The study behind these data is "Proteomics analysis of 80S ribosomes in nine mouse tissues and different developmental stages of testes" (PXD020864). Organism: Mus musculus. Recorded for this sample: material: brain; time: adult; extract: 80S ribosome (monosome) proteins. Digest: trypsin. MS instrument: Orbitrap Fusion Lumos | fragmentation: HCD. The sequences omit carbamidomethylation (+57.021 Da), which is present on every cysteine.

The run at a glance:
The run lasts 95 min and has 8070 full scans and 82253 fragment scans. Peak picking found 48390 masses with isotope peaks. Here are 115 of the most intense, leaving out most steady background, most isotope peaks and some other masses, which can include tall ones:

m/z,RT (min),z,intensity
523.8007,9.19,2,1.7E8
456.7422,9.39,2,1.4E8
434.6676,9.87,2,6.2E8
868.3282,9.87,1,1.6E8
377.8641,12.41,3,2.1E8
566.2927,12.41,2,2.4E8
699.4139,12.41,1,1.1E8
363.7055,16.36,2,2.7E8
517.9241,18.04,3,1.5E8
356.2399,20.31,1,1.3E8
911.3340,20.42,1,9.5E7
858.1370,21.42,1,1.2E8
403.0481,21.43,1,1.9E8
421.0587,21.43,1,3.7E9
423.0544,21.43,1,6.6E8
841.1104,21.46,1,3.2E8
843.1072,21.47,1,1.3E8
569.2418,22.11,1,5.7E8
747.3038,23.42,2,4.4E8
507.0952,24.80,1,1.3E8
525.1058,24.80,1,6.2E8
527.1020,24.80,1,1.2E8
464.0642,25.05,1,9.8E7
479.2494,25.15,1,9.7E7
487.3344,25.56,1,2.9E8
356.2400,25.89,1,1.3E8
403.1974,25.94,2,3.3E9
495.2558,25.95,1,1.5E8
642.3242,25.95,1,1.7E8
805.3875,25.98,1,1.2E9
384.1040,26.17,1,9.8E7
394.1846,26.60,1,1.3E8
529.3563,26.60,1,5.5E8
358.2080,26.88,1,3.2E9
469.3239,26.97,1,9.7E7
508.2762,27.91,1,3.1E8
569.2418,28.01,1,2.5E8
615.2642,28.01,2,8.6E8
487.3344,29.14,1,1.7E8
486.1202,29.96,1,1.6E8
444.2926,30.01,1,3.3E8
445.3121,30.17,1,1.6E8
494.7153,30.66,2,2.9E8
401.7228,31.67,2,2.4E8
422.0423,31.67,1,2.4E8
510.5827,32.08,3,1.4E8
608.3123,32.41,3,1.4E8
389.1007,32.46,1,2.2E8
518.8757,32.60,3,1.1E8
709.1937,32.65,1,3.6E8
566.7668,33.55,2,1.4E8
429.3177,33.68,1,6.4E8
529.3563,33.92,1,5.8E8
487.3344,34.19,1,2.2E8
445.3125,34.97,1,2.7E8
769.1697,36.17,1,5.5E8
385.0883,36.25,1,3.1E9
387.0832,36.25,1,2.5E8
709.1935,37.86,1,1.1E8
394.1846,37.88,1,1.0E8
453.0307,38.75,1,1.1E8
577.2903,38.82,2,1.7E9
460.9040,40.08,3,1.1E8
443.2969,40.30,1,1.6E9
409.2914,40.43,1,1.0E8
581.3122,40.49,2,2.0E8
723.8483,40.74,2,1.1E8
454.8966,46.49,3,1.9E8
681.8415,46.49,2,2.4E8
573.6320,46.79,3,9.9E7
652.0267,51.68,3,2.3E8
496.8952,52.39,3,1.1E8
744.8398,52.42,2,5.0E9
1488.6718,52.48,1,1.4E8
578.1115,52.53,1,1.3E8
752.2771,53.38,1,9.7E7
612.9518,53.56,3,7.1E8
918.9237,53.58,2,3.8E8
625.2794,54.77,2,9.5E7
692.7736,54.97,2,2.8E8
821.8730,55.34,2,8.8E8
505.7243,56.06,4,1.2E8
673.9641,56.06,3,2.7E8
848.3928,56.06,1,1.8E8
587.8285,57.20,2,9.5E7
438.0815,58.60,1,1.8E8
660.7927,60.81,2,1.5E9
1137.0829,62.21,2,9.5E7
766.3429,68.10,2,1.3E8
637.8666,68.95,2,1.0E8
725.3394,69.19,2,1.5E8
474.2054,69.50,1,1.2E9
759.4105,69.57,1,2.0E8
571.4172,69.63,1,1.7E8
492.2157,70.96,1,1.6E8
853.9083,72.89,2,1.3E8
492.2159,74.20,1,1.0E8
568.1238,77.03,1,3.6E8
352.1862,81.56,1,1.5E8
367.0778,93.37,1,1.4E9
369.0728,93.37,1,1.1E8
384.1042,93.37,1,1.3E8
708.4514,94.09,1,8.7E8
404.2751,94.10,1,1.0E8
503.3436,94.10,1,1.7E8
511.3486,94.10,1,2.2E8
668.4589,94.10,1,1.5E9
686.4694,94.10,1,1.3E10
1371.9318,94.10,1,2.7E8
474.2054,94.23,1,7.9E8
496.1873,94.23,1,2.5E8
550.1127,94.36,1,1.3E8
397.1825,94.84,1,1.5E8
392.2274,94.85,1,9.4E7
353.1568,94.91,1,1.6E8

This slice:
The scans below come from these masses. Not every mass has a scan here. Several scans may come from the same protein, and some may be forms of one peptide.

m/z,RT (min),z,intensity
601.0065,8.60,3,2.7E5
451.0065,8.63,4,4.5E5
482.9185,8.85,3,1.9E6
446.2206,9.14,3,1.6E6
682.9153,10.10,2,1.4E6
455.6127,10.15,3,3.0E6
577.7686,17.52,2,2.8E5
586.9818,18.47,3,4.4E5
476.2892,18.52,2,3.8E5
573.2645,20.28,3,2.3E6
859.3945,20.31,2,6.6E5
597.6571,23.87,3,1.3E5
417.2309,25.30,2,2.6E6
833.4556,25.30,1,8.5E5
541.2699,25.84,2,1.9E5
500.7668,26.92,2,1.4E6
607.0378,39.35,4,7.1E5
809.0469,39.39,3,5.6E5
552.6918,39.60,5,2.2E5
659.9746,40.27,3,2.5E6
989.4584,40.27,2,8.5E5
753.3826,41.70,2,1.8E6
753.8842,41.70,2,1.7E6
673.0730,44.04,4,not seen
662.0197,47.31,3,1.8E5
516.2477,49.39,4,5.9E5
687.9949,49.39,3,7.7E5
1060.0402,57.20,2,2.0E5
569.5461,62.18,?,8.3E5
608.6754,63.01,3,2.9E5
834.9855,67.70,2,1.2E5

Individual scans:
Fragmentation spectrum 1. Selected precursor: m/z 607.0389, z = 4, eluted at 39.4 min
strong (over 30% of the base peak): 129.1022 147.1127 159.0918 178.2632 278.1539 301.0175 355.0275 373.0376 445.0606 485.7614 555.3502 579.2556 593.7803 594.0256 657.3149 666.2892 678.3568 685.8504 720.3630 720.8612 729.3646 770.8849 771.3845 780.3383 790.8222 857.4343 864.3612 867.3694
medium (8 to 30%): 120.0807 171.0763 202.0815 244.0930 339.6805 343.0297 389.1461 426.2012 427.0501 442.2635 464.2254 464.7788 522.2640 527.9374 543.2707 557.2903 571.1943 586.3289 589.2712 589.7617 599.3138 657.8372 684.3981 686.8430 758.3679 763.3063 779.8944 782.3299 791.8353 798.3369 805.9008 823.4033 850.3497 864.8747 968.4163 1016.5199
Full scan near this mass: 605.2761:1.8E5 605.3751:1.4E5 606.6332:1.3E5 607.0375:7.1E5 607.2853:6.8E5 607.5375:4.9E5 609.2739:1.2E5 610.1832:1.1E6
What it could be:
#1 KIAELEEERSQGSTSNSDWMK	very high
What each peak is: 129.1022 (y1-18), 147.1127 (y1), 159.0918 (immonium W), 202.0815 (internal SN), 278.1539 (y2), 389.1461 (internal SDW), 442.2635 (b4), 464.2254 (y3), 555.3502 (b5), 579.2556 (y4), 666.2892 (y5), 684.3981 (b6), 685.8504 (b12(2+)), 720.3630 (b13-18(2+)), 720.8612 (b13-17(2+)), 729.3646 (b13(2+)), 763.3063 (y6-17), 770.8849 (b14-18(2+)), 771.3845 (b14-17(2+)), 779.8944 (b14(2+)), 780.3383 (y6), 798.3369 (y14-17(2+)), 823.4033 (b15(2+)), 850.3497 (y7-17), 867.3694 (y7), 968.4163 (y8)

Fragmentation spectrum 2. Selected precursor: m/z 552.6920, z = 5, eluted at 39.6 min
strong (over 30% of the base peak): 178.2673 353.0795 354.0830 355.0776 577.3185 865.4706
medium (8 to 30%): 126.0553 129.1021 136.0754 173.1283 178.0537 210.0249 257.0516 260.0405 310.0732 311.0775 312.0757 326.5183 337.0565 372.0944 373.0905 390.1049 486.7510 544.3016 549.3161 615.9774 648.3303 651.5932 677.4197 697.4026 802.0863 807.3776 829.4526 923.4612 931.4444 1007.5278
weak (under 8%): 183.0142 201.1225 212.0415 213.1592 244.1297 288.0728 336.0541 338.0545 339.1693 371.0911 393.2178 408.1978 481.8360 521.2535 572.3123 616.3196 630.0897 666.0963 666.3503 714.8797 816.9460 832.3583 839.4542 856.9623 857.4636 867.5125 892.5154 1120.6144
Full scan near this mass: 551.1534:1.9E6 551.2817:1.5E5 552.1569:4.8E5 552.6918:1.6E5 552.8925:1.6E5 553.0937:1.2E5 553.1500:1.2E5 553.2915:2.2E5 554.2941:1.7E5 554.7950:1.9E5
What it could be:
#1 VGSLDNAHHVPGGGNVKIDSQKLNFR	high
What each peak is: 129.1021 (a2), 244.1297 (b3), 549.3161 (y4), 577.3185 (y16(3+)), 677.4197 (y5), 816.9460 (y15(2+)), 839.4542 (y23(3+)), 856.9623 (y16-17(2+)), 857.4636 (y16-17(2+)+i), 865.4706 (y16(2+)), 892.5154 (y7), 931.4444 (b9), 1007.5278 (y8), 1120.6144 (y9)

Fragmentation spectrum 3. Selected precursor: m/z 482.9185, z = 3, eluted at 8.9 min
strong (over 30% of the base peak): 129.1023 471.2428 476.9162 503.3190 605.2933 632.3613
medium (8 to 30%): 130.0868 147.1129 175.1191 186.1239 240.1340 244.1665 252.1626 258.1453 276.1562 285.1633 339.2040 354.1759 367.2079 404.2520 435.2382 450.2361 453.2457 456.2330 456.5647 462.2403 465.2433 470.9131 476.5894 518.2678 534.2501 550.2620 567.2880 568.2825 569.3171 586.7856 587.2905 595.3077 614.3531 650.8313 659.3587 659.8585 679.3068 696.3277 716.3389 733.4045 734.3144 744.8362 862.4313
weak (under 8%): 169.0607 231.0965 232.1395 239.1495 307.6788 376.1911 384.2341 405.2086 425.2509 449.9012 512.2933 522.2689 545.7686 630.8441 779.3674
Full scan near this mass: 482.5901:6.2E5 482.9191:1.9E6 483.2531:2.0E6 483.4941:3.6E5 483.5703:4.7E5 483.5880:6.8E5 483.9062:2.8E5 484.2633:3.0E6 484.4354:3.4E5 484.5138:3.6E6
What it could be:
#1 EGGKVNETEVKEK	very high
What each peak is: 129.1023 (y1-18), 130.0868 (y1-17), 147.1129 (y1), 169.0607 (b2-18), 186.1239 (internal GK), 231.0965 (internal ET), 252.1626 (y4(2+)), 258.1453 (y2-18), 276.1562 (y2), 307.6788 (y5-18(2+)), 354.1759 (b4-18), 367.2079 (y6(2+)), 404.2520 (y3), 453.2457 (b5-18), 476.9162 (prec-18(3+)), 503.3190 (y4), 567.2880 (b6-18), 614.3531 (y5-18), 630.8441 (y11(2+)), 632.3613 (y5), 650.8313 (b12(2+)), 659.3587 (y12(2+)), 659.8585 (y12(2+)+i), 696.3277 (b7-18), 733.4045 (y6)

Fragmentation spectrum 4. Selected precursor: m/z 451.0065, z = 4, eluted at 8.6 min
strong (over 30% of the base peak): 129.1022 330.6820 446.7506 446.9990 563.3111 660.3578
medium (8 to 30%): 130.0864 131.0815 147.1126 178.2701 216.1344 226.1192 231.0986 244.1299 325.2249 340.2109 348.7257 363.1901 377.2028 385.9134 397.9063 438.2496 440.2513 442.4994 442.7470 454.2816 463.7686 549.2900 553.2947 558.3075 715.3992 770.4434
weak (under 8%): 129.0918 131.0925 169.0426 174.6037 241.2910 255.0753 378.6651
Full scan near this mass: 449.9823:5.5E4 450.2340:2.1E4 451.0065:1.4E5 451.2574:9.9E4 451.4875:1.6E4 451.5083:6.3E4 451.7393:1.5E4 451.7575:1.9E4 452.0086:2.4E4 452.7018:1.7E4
What it could be:
#1 KDKPVKTESKPSVTEK	very high
What each peak is: 129.1022 (y1-18), 130.0864 (y1-17), 147.1126 (y1), 216.1344 (a2), 226.1192 (b2-18), 231.0986 (internal TE), 244.1299 (b2), 325.2249 (internal KPV), 330.6820 (y6(2+)), 340.2109 (b6-17(2+)), 348.7257 (b6(2+)), 377.2028 (y3), 438.2496 (y8(2+)), 440.2513 (internal DKPV), 446.7506 (prec-17(4+)), 446.9990 (prec-17(4+)+i), 463.7686 (b8(2+)), 553.2947 (y10(2+)), 558.3075 (y15(3+)), 563.3111 (y5), 660.3578 (y6), 715.3992 (y13(2+)), 770.4434 (y7-18)

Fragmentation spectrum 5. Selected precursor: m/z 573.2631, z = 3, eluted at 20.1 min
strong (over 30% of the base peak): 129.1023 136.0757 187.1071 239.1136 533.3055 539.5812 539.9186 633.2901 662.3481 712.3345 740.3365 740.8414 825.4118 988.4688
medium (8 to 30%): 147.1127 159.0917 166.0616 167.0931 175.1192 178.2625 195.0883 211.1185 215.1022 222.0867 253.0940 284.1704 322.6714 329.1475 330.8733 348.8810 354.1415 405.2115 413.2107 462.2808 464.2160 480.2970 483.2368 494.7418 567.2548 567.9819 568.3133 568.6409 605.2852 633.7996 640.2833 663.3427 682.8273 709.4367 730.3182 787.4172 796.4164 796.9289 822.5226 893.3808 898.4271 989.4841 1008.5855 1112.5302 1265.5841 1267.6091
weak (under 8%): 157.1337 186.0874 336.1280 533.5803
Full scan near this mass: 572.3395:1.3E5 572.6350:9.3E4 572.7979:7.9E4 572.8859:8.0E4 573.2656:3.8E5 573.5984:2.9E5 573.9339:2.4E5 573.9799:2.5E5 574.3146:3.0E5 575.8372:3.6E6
What it could be:
#1 THDVGGYYYEKTER	very high
What each peak is: 136.0757 (immonium Y), 175.1192 (y1), 187.1071 (internal DV-28), 211.1185 (a2), 215.1022 (internal DV), 239.1136 (b2), 253.0940 (internal HD), 322.6714 (y5-18(2+)), 329.1475 (internal DVGG), 336.1280 (b3-18), 354.1415 (b3), 405.2115 (y3), 413.2107 (y6(2+)), 494.7418 (y7(2+)), 533.3055 (y4), 539.5812 (y13(3+)), 539.9186 (y13(3+)+i), 567.2548 (b6), 633.2901 (y10(2+)), 662.3481 (y5), 682.8273 (y11(2+)), 730.3182 (b7), 740.3365 (y12(2+)), 740.8414 (y12(2+)+i), 825.4118 (y6), 893.3808 (b8), 988.4688 (y7), 1265.5841 (y10)
Probable co-eluting peptide: RNPDTQWITKPVHK, charge 3, m/z 573.98; its peaks: 147.1127 (y1), 284.1704 (y2), 480.2970 (y4), 709.4367 (y6), 712.3345 (b6), 822.5226 (y7)

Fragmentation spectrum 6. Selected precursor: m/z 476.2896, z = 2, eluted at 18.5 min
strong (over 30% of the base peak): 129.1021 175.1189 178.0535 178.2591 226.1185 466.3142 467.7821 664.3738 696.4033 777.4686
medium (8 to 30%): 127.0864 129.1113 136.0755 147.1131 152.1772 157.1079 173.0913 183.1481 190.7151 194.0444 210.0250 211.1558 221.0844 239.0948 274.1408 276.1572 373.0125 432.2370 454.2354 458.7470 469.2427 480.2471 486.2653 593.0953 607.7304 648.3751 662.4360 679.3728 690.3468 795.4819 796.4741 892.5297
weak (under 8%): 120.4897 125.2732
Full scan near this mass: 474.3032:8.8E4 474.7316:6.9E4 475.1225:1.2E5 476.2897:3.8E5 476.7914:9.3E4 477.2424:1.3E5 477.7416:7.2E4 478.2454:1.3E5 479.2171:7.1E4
What it could be:
#1 RVPIPVDR	very high
What each peak is: 129.1113 (a1), 157.1079 (y1-18), 175.1189 (y1), 466.3142 (b4), 467.7821 (prec-17(2+)), 469.2427 (y4-17), 486.2653 (y4), 662.4360 (b6), 679.3728 (y6-17), 696.4033 (y6), 777.4686 (b7), 795.4819 (y7)

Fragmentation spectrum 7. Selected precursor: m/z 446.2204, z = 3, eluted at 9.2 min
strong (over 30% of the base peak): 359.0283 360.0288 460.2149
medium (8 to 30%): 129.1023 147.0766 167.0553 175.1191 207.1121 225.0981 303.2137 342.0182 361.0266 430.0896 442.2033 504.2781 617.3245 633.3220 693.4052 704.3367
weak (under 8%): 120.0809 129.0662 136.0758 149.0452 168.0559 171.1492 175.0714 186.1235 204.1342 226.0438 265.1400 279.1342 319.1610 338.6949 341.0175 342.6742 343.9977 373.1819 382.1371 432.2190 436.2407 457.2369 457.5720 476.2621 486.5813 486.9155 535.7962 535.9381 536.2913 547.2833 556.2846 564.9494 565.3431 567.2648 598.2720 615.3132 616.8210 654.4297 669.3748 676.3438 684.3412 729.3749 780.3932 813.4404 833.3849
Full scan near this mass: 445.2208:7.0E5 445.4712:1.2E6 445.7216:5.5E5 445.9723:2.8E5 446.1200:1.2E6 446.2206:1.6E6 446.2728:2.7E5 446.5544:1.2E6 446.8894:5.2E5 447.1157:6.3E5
What it could be:
#1 RSESPFEGKN[+0.9840]GK	very high
What each peak is: 120.0809 (immonium F), 129.1023 (y1-18), 186.1235 (y2-18), 204.1342 (y2), 279.1342 (b5(2+)), 319.1610 (y3), 373.1819 (b3), 432.2190 (a4), 442.2033 (b4-18), 460.2149 (b4), 504.2781 (y5), 567.2648 (b10(2+)), 615.3132 (y6-18), 633.3220 (y6), 676.3438 (a6), 704.3367 (b6), 780.3932 (y7), 833.3849 (b7)

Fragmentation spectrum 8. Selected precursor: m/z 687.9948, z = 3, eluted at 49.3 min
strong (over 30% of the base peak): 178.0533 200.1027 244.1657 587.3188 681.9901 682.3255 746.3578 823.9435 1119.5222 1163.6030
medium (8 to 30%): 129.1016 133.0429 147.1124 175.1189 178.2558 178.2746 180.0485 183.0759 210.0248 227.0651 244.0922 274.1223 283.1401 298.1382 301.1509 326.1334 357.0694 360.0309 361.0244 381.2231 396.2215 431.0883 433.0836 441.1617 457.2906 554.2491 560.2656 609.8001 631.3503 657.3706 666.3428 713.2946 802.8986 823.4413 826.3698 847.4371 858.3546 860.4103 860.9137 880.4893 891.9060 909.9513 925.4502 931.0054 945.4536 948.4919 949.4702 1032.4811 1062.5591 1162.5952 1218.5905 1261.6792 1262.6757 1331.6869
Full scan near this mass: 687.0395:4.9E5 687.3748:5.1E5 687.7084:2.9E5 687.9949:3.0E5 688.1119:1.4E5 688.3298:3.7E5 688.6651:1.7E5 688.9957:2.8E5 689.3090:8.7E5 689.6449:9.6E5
What it could be:
#1 QDVDLCLVSSCEFKHPK	very high
What each peak is: 129.1016 (y1-18), 133.0429 (immonium C(cam)), 147.1124 (y1), 227.0651 (b2-17), 244.0922 (b2), 244.1657 (y2), 274.1223 (internal LC), 326.1334 (b3-17), 381.2231 (y3), 441.1617 (b4-17), 554.2491 (b5-17), 560.2656 (y9(2+)), 609.8001 (y10(2+)), 666.3428 (y11(2+)), 681.9901 (prec-18(3+)), 682.3255 (prec-17(3+)), 713.2946 (b6-18), 746.3578 (y12(2+)), 802.8986 (y13(2+)), 826.3698 (b7-18), 860.4103 (y14(2+)), 860.9137 (y14(2+)+i), 909.9513 (y15(2+)), 925.4502 (b8-18), 945.4536 (y7), 1032.4811 (y8), 1119.5222 (y9), 1218.5905 (y10), 1331.6869 (y11)

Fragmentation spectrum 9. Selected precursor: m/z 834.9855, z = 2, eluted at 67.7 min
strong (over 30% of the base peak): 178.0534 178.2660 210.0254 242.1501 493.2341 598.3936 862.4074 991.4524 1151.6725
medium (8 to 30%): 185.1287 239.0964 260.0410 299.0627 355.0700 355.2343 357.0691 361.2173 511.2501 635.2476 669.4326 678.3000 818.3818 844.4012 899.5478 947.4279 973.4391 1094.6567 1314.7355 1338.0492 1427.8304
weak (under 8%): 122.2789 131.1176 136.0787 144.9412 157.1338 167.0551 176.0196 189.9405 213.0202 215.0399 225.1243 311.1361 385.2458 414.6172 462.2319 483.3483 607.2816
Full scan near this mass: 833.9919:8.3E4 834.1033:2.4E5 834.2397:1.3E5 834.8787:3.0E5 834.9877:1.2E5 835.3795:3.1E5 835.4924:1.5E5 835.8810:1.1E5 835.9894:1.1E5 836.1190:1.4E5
What it could be:
#1 LQLYGPTNIAPIIQK	high
What each peak is: 136.0787 (immonium Y), 225.1243 (b2-17), 242.1501 (b2), 355.2343 (b3), 462.2319 (internal QLYG), 598.3936 (y5), 669.4326 (y6), 1094.6567 (y10), 1151.6725 (y11), 1314.7355 (y12), 1427.8304 (y13)

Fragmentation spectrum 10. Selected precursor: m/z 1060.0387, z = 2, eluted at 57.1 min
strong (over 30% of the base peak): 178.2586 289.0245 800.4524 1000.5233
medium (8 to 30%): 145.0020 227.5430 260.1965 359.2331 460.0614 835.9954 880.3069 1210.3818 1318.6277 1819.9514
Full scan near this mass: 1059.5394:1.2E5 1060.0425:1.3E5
What it could be:
#1 ADQGLDFAATKAEPSQLDIK as its M+1 isotope	low
What each peak is: 260.1965 (y2), 800.4524 (y7), 1000.5233 (y9), 1318.6277 (b13)

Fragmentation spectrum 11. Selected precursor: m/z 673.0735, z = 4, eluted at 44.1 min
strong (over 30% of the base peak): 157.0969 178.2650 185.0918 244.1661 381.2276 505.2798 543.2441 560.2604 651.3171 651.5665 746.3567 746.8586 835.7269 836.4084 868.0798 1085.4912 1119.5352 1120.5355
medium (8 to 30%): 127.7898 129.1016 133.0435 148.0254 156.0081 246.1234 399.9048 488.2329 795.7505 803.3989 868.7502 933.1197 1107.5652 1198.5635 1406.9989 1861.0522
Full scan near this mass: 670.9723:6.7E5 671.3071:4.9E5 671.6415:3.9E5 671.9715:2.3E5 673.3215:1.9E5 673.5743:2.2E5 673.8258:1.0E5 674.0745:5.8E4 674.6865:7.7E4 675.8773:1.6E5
Relative to scan 8, this peptide measures about 627.30 Da heavier. Recurring here: scan 8's y2, y3, y9, y9(2+) and y12(2+).
What it could be:
#1 SPSEARQDVDLCLVSSCEFKHPK	high
What each peak is: 129.1016 (y1-18), 133.0435 (immonium C(cam)), 157.0969 (a2), 185.0918 (b2), 244.1661 (y2), 381.2276 (y3), 543.2441 (b10(2+)), 560.2604 (y9(2+)), 651.3171 (y22(4+)), 651.5665 (y22(4+)+i), 746.3567 (y12(2+)), 746.8586 (y12(2+)+i), 835.7269 (y21(3+)), 868.0798 (y22(3+)), 1085.4912 (b10), 1119.5352 (y9), 1120.5355 (y9+i), 1198.5635 (b11)

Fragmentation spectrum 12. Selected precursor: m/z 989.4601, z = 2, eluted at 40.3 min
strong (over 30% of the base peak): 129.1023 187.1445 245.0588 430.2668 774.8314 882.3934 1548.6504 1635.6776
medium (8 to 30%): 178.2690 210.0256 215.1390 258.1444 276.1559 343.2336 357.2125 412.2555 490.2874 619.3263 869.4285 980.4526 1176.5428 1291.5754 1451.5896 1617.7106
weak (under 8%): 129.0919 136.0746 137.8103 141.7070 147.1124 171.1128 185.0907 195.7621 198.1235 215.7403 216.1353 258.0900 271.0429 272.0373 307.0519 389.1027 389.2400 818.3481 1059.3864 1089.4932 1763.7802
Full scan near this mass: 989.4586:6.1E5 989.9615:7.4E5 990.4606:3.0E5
What it could be:
#1 TIKSPCDSGYSYETIEK	very high
What each peak is: 129.1023 (y1-18), 136.0746 (immonium Y), 147.1124 (y1), 185.0907 (internal SP), 187.1445 (a2), 198.1235 (internal KS-18), 215.1390 (b2), 216.1353 (internal KS), 258.0900 (internal PC), 258.1444 (y2-18), 276.1559 (y2), 343.2336 (b3), 389.2400 (y3), 412.2555 (b4-18), 430.2668 (b4), 490.2874 (y4), 619.3263 (y5), 774.8314 (y13(2+)), 818.3481 (y14(2+)), 869.4285 (y7), 882.3934 (y15(2+)), 980.4526 (prec-18(2+)), 1176.5428 (y10), 1291.5754 (y11), 1451.5896 (y12), 1548.6504 (y13), 1635.6776 (y14), 1763.7802 (y15)

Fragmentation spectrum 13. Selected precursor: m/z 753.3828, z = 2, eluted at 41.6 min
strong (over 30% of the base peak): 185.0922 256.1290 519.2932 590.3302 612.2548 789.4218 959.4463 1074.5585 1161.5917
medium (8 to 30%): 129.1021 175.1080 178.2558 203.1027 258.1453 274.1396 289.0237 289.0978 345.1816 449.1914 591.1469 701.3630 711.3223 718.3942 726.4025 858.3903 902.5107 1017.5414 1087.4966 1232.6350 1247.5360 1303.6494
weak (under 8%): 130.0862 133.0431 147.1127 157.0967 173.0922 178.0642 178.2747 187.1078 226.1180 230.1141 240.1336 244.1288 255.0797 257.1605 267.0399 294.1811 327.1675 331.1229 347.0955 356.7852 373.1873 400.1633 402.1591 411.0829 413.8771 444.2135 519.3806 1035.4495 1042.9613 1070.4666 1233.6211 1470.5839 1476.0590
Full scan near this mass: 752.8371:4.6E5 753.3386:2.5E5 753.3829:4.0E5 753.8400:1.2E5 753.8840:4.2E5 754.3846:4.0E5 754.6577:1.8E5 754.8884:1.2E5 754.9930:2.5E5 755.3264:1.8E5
What it could be:
#1 TTAASGDLAQAPGAFK	very high
What each peak is: 129.1021 (y1-18), 130.0862 (y1-17), 147.1127 (y1), 173.0922 (internal TA), 175.1080 (a2), 185.0922 (b2-18), 203.1027 (b2), 226.1180 (internal APG), 230.1141 (internal AAS), 244.1288 (internal TAA), 256.1290 (b3-18), 274.1396 (b3), 294.1811 (y2), 327.1675 (b4-18), 331.1229 (internal ASGD), 373.1873 (internal PGAF), 519.2932 (y5), 590.3302 (y6), 701.3630 (y7-17), 718.3942 (y7), 789.4218 (y8), 902.5107 (y9), 1017.5414 (y10), 1074.5585 (y11), 1161.5917 (y12), 1232.6350 (y13)

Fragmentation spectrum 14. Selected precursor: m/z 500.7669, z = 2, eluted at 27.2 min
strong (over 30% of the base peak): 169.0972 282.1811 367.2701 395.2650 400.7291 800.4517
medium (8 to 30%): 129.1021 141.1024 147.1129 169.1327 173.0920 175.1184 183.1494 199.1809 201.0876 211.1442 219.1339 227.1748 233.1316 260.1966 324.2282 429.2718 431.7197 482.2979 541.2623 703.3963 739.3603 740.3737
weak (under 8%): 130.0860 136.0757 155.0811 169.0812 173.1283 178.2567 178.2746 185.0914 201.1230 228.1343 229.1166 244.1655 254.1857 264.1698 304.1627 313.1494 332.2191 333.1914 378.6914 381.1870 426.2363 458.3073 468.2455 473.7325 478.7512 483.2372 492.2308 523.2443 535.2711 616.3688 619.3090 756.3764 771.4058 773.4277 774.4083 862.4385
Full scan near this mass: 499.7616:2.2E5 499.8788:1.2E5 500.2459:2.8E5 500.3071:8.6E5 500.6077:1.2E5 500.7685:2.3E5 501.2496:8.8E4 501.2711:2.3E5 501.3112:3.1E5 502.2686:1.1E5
What it could be:
#1 AEPSQLDIK	very high
What each peak is: 129.1021 (y1-18), 130.0860 (y1-17), 147.1129 (y1), 173.0920 (a2), 201.0876 (b2), 260.1966 (y2), 400.7291 (y7(2+)), 616.3688 (y5), 703.3963 (y6), 800.4517 (y7)

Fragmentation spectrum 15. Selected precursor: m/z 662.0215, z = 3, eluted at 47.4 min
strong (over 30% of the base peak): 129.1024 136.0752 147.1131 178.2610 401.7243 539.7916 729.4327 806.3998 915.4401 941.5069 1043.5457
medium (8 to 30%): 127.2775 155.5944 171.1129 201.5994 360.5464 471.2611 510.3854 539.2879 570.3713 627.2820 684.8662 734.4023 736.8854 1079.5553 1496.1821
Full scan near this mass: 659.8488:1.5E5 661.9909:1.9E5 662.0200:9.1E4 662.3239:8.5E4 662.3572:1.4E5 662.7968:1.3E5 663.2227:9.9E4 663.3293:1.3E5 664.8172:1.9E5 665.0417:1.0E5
What it could be:
#1 GISDRDALSKPDPCVILK	high
What each peak is: 129.1024 (y1-18), 147.1131 (y1), 171.1129 (b2), 471.2611 (y8(2+)), 627.2820 (b6-17), 729.4327 (y6), 806.3998 (b15(2+)), 915.4401 (b9), 941.5069 (y8), 1043.5457 (b10)

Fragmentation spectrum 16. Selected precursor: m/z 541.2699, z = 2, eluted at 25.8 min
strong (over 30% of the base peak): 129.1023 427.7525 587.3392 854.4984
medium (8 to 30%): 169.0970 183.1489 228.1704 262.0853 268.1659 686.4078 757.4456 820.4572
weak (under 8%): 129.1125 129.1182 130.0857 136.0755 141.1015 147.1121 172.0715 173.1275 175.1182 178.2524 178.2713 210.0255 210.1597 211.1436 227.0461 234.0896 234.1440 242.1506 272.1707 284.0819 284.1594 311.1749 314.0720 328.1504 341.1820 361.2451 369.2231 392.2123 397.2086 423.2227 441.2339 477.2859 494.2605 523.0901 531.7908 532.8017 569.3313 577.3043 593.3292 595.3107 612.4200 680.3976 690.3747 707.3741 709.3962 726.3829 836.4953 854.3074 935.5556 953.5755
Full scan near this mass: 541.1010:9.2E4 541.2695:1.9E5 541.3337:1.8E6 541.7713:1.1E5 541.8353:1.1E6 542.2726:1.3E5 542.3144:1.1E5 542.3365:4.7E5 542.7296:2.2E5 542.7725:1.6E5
What it could be:
#1 TCINPVYSK	high
What each peak is: 129.1023 (y1-18), 130.0857 (y1-17), 136.0755 (immonium Y), 147.1121 (y1), 234.0896 (a2), 234.1440 (y2), 262.0853 (b2), 397.2086 (y3), 593.3292 (y5), 707.3741 (y6), 820.4572 (y7)
Probable co-eluting peptide: KVPAVPETLK, charge 2, m/z 541.33; its peaks: 228.1704 (b2), 361.2451 (y3), 587.3392 (y5), 686.4078 (y6), 757.4456 (y7), 854.4984 (y8), 935.5556 (b9)

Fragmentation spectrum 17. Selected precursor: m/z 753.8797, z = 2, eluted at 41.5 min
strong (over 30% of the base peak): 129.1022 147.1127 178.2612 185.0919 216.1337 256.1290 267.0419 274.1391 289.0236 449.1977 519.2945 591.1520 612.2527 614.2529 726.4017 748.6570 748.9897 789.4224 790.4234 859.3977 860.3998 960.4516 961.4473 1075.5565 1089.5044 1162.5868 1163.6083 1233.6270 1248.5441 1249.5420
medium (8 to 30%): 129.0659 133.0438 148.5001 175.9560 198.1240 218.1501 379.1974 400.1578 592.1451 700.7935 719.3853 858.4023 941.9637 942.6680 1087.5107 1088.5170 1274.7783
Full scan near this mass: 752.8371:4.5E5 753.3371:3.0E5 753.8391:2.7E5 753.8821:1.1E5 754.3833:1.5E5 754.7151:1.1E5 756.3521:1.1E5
Relative to scan 13, the neutral mass is about 0.99 Da heavier. Recurring here: scan 13's b3, y1 and y5. Moved by the same mass: scan 13's y7 to 719.3853, y8 to 790.4234, y11 to 1075.5565, y12 to 1162.5868, y13 to 1233.6270.
What it could be:
#1 TTAASGDLAQ[+0.9840]APGAFK	high
What each peak is: 129.1022 (y1-18), 147.1127 (y1), 185.0919 (b2-18), 256.1290 (b3-18), 274.1391 (b3), 519.2945 (y5), 719.3853 (y7), 790.4234 (y8), 1075.5565 (y11), 1162.5868 (y12), 1233.6270 (y13)

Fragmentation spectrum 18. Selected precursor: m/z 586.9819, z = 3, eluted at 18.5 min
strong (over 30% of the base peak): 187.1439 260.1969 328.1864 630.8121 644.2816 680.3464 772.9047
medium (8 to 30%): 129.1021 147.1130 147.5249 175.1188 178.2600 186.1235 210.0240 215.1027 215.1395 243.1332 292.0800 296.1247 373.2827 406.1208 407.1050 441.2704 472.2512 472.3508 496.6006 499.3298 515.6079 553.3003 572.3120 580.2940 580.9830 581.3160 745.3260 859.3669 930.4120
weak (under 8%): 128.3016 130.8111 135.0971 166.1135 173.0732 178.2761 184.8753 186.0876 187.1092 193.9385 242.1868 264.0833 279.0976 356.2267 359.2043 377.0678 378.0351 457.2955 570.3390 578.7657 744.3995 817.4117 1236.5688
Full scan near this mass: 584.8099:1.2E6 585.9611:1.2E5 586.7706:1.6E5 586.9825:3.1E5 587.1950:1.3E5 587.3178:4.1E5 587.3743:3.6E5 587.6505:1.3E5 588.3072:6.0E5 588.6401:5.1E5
What it could be:
#1 TLGKVTSEPEAVSERR	very high
What each peak is: 166.1135 (y2(2+)), 175.1188 (y1), 186.1235 (internal GK), 187.1092 (internal VS), 187.1439 (a2), 215.1395 (b2), 359.2043 (y6(2+)), 472.2512 (y8(2+)), 496.6006 (y13(3+)), 515.6079 (y14(3+)), 553.3003 (y15(3+)), 580.2940 (y10(2+)), 580.9830 (prec-18(3+)), 581.3160 (prec-18(3+)+i), 630.8121 (y11(2+)), 680.3464 (y12(2+)), 744.3995 (y13(2+)), 772.9047 (y14(2+))

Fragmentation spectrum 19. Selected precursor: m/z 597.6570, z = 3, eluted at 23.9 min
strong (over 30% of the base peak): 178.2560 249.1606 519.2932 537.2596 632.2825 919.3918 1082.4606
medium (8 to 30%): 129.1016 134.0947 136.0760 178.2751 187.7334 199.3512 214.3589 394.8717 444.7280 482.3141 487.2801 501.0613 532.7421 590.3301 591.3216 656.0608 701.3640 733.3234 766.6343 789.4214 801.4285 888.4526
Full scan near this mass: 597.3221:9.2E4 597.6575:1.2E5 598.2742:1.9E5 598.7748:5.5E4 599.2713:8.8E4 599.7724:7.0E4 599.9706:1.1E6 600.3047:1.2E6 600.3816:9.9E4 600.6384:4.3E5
What it could be:
#1 RKTTAASGDLAQAPGAFK as its M+1 isotope	low
What each peak is: 129.1016 (y1-18), 444.7280 (b9(2+)), 519.2932 (y5), 590.3301 (y6), 591.3216 (prec-18(3+)), 701.3640 (y7-17), 789.4214 (y8), 888.4526 (b9)

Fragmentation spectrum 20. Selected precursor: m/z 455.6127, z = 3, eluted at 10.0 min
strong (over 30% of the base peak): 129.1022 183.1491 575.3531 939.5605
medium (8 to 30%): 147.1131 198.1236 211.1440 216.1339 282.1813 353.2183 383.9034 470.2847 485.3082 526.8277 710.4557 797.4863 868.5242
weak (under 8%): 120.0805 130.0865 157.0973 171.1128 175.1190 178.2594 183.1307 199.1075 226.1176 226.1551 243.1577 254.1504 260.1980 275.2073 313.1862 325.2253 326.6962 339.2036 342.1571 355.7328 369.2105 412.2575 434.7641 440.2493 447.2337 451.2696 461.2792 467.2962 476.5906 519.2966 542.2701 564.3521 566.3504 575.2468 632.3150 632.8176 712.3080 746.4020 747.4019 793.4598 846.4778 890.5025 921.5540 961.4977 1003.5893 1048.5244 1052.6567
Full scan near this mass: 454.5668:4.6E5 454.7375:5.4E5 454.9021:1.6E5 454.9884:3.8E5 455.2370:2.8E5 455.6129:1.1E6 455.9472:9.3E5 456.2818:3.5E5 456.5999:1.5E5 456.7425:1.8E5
What it could be:
#1 SKPLAASPKPGALK	very high
What each peak is: 129.1022 (y1-18), 130.0865 (y1-17), 147.1131 (y1), 157.0973 (b3(2+)), 183.1491 (internal PL-28), 198.1236 (b2-18), 199.1075 (b2-17), 211.1440 (internal PL), 216.1339 (b2), 226.1176 (internal PGA), 226.1551 (internal KP), 243.1577 (y5(2+)), 260.1980 (y2), 282.1813 (internal PLA), 313.1862 (b3), 339.2036 (internal PGAL), 353.2183 (internal PLAA), 355.7328 (y7(2+)), 383.9034 (y12(3+)), 434.7641 (y9(2+)), 440.2493 (internal PLAAS), 451.2696 (internal PKPGA), 461.2792 (y10-18(2+)), 470.2847 (y10(2+)), 485.3082 (y5), 526.8277 (y11(2+)), 564.3521 (internal PKPGAL), 566.3504 (y12-18(2+)), 575.3531 (y12(2+)), 710.4557 (y7), 797.4863 (y8), 868.5242 (y9), 921.5540 (y10-18), 939.5605 (y10), 1052.6567 (y11)

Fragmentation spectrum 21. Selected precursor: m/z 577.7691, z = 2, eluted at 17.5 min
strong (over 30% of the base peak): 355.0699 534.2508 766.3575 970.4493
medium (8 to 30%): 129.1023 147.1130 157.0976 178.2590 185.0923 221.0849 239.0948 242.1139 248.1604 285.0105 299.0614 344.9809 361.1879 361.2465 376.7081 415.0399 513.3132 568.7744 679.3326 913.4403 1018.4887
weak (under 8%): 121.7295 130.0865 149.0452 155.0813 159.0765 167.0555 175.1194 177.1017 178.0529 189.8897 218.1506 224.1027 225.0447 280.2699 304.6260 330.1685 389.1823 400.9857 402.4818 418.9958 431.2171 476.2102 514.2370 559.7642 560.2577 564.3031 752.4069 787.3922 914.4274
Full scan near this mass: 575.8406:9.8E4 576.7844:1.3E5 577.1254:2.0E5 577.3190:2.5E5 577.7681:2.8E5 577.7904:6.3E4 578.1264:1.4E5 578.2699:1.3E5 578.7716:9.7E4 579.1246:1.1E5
What it could be:
#1 SPGFSDSTSAAK	very high
What each peak is: 129.1023 (y1-18), 130.0865 (y1-17), 147.1130 (y1), 157.0976 (a2), 185.0923 (b2), 218.1506 (y2), 224.1027 (b3-18), 242.1139 (b3), 361.1879 (a4), 389.1823 (b4), 476.2102 (b5), 534.2508 (y11(2+)), 564.3031 (y6), 679.3326 (y7), 766.3575 (y8), 970.4493 (y10)

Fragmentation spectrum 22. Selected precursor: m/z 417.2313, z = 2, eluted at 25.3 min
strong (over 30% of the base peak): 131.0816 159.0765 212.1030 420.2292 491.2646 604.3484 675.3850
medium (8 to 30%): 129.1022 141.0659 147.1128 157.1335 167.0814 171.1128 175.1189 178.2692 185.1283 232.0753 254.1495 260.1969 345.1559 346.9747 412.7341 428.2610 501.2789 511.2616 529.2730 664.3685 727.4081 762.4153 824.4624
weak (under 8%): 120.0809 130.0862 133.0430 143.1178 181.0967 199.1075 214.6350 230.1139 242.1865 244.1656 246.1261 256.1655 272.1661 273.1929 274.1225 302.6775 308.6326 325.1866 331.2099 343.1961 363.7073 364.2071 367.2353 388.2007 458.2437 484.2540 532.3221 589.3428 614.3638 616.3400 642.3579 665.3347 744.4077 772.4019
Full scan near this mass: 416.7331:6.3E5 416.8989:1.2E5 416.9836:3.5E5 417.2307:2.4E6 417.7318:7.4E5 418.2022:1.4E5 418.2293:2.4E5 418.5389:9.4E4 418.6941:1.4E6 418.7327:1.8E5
What it could be:
#1 ASALACLK	very high
What each peak is: 129.1022 (y1-18), 130.0862 (y1-17), 131.0816 (a2), 133.0430 (immonium C(cam)), 141.0659 (b2-18), 147.1128 (y1), 157.1335 (internal AL-28), 159.0765 (b2), 185.1283 (internal AL), 212.1030 (b3-18), 230.1139 (b3), 232.0753 (internal AC), 242.1865 (y2-18), 246.1261 (internal CL-28), 256.1655 (internal ALA), 260.1969 (y2), 274.1225 (internal CL), 302.6775 (y5(2+)), 325.1866 (b4-18), 343.1961 (b4), 420.2292 (y3), 458.2437 (internal LACL), 491.2646 (y4), 604.3484 (y5), 675.3850 (y6), 744.4077 (y7-18), 762.4153 (y7)

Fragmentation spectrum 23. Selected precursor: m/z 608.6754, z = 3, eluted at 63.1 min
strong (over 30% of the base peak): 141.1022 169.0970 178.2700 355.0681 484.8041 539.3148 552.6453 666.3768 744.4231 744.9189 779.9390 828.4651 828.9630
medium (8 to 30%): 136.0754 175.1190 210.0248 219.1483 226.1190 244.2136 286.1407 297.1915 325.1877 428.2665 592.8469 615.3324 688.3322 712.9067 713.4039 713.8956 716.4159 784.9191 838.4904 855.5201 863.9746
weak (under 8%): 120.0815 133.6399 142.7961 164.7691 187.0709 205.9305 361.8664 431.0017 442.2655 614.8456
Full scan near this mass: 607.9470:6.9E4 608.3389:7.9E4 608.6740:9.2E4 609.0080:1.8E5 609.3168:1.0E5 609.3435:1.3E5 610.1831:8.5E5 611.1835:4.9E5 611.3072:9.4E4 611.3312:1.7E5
What it could be:
#1 PAPAGVFTDIPISNIRR	very high
What each peak is: 120.0815 (immonium F), 141.1022 (a2), 169.0970 (b2), 175.1190 (y1), 226.1190 (internal PAG), 325.1877 (internal PAGV), 428.2665 (y7(2+)), 484.8041 (y8(2+)), 552.6453 (y15(3+)), 592.8469 (y10(2+)), 666.3768 (y11(2+)), 744.4231 (y13(2+)), 744.9189 (y13(2+)+i), 779.9390 (y14(2+)), 828.4651 (y15(2+)), 828.9630 (y15(2+)+i), 838.4904 (y7-17), 855.5201 (y7), 863.9746 (y16(2+))

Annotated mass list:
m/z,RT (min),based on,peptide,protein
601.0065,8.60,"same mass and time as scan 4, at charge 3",KDKPVKTESKPSVTEK,Map1b
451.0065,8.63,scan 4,KDKPVKTESKPSVTEK,Map1b
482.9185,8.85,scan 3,EGGKVNETEVKEK,Map2
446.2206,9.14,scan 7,RSESPFEGKN[+0.9840]GK,Map1b
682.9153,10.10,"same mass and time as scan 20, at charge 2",SKPLAASPKPGALK,Map1b
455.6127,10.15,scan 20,SKPLAASPKPGALK,Map1b
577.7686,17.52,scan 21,SPGFSDSTSAAK,Map1b
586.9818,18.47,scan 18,TLGKVTSEPEAVSERR,Map2
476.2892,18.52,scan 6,RVPIPVDR,Gpd2
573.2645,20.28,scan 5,THDVGGYYYEKTER,Map1b
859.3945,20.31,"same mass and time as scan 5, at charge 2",THDVGGYYYEKTER,Map1b
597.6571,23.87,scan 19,RKTTAASGDLAQAPGAFK as its M+1 isotope (uncertain),"Map2, if the peptide is right"
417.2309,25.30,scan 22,ASALACLK,Dlat
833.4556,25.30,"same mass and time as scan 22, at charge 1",ASALACLK,Dlat
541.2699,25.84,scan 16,TCINPVYSK,Cpne4
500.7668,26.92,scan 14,AEPSQLDIK,Map2
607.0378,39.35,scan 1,KIAELEEERSQGSTSNSDWMK,Map1b
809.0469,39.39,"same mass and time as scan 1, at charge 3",KIAELEEERSQGSTSNSDWMK,Map1b
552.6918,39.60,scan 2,VGSLDNAHHVPGGGNVKIDSQKLNFR,Map2
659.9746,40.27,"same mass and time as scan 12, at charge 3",TIKSPCDSGYSYETIEK,Map1b
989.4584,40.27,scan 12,TIKSPCDSGYSYETIEK,Map1b
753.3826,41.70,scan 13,TTAASGDLAQAPGAFK,Map2
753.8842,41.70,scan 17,TTAASGDLAQ[+0.9840]APGAFK,Map2
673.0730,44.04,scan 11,SPSEARQDVDLCLVSSCEFKHPK,Map1b
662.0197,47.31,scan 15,GISDRDALSKPDPCVILK,Cpne4
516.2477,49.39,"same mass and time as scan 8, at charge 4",QDVDLCLVSSCEFKHPK,Map1b
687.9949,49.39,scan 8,QDVDLCLVSSCEFKHPK,Map1b
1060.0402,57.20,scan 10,ADQGLDFAATKAEPSQLDIK as its M+1 isotope (uncertain),"Map2, if the peptide is right"
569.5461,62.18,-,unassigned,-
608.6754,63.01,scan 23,PAPAGVFTDIPISNIRR,Dlat
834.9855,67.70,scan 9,LQLYGPTNIAPIIQK,Cpne4

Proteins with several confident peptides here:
- Scans 1, 4, 5, 7, 8, 11, 12, 20 and 21: 9 peptides of Microtubule-associated protein 1B (Map1b, P14873). These scans cover residues 327-347, 590-605, 1419-1430, 1793-1804, 1894-1924, 2068-2090 and 2261-2274 of its 2464 residues.
- Scans 2, 3, 13, 14, 17 and 18: 5 peptides of Microtubule-associated protein 2 (Map2, P20357). These scans cover residues 514-529, 1047-1055, 1107-1119, 1511-1526 and 1741-1766 of its 1828 residues. Scans 10 and 19 may belong here too.
- Scans 9, 15 and 16: 3 peptides of Copine-4 (Cpne4, Q8BLR2). These scans cover residues 34-51, 69-77 and 405-419 of its 557 residues.
- Scans 22 and 23: 2 peptides of Dihydrolipoyllysine-residue acetyltransferase component of pyruvate dehydrogenase complex, mitochondrial (Dlat, Q8BMF4). These scans cover residues 409-425 and 478-485 of its 642 residues.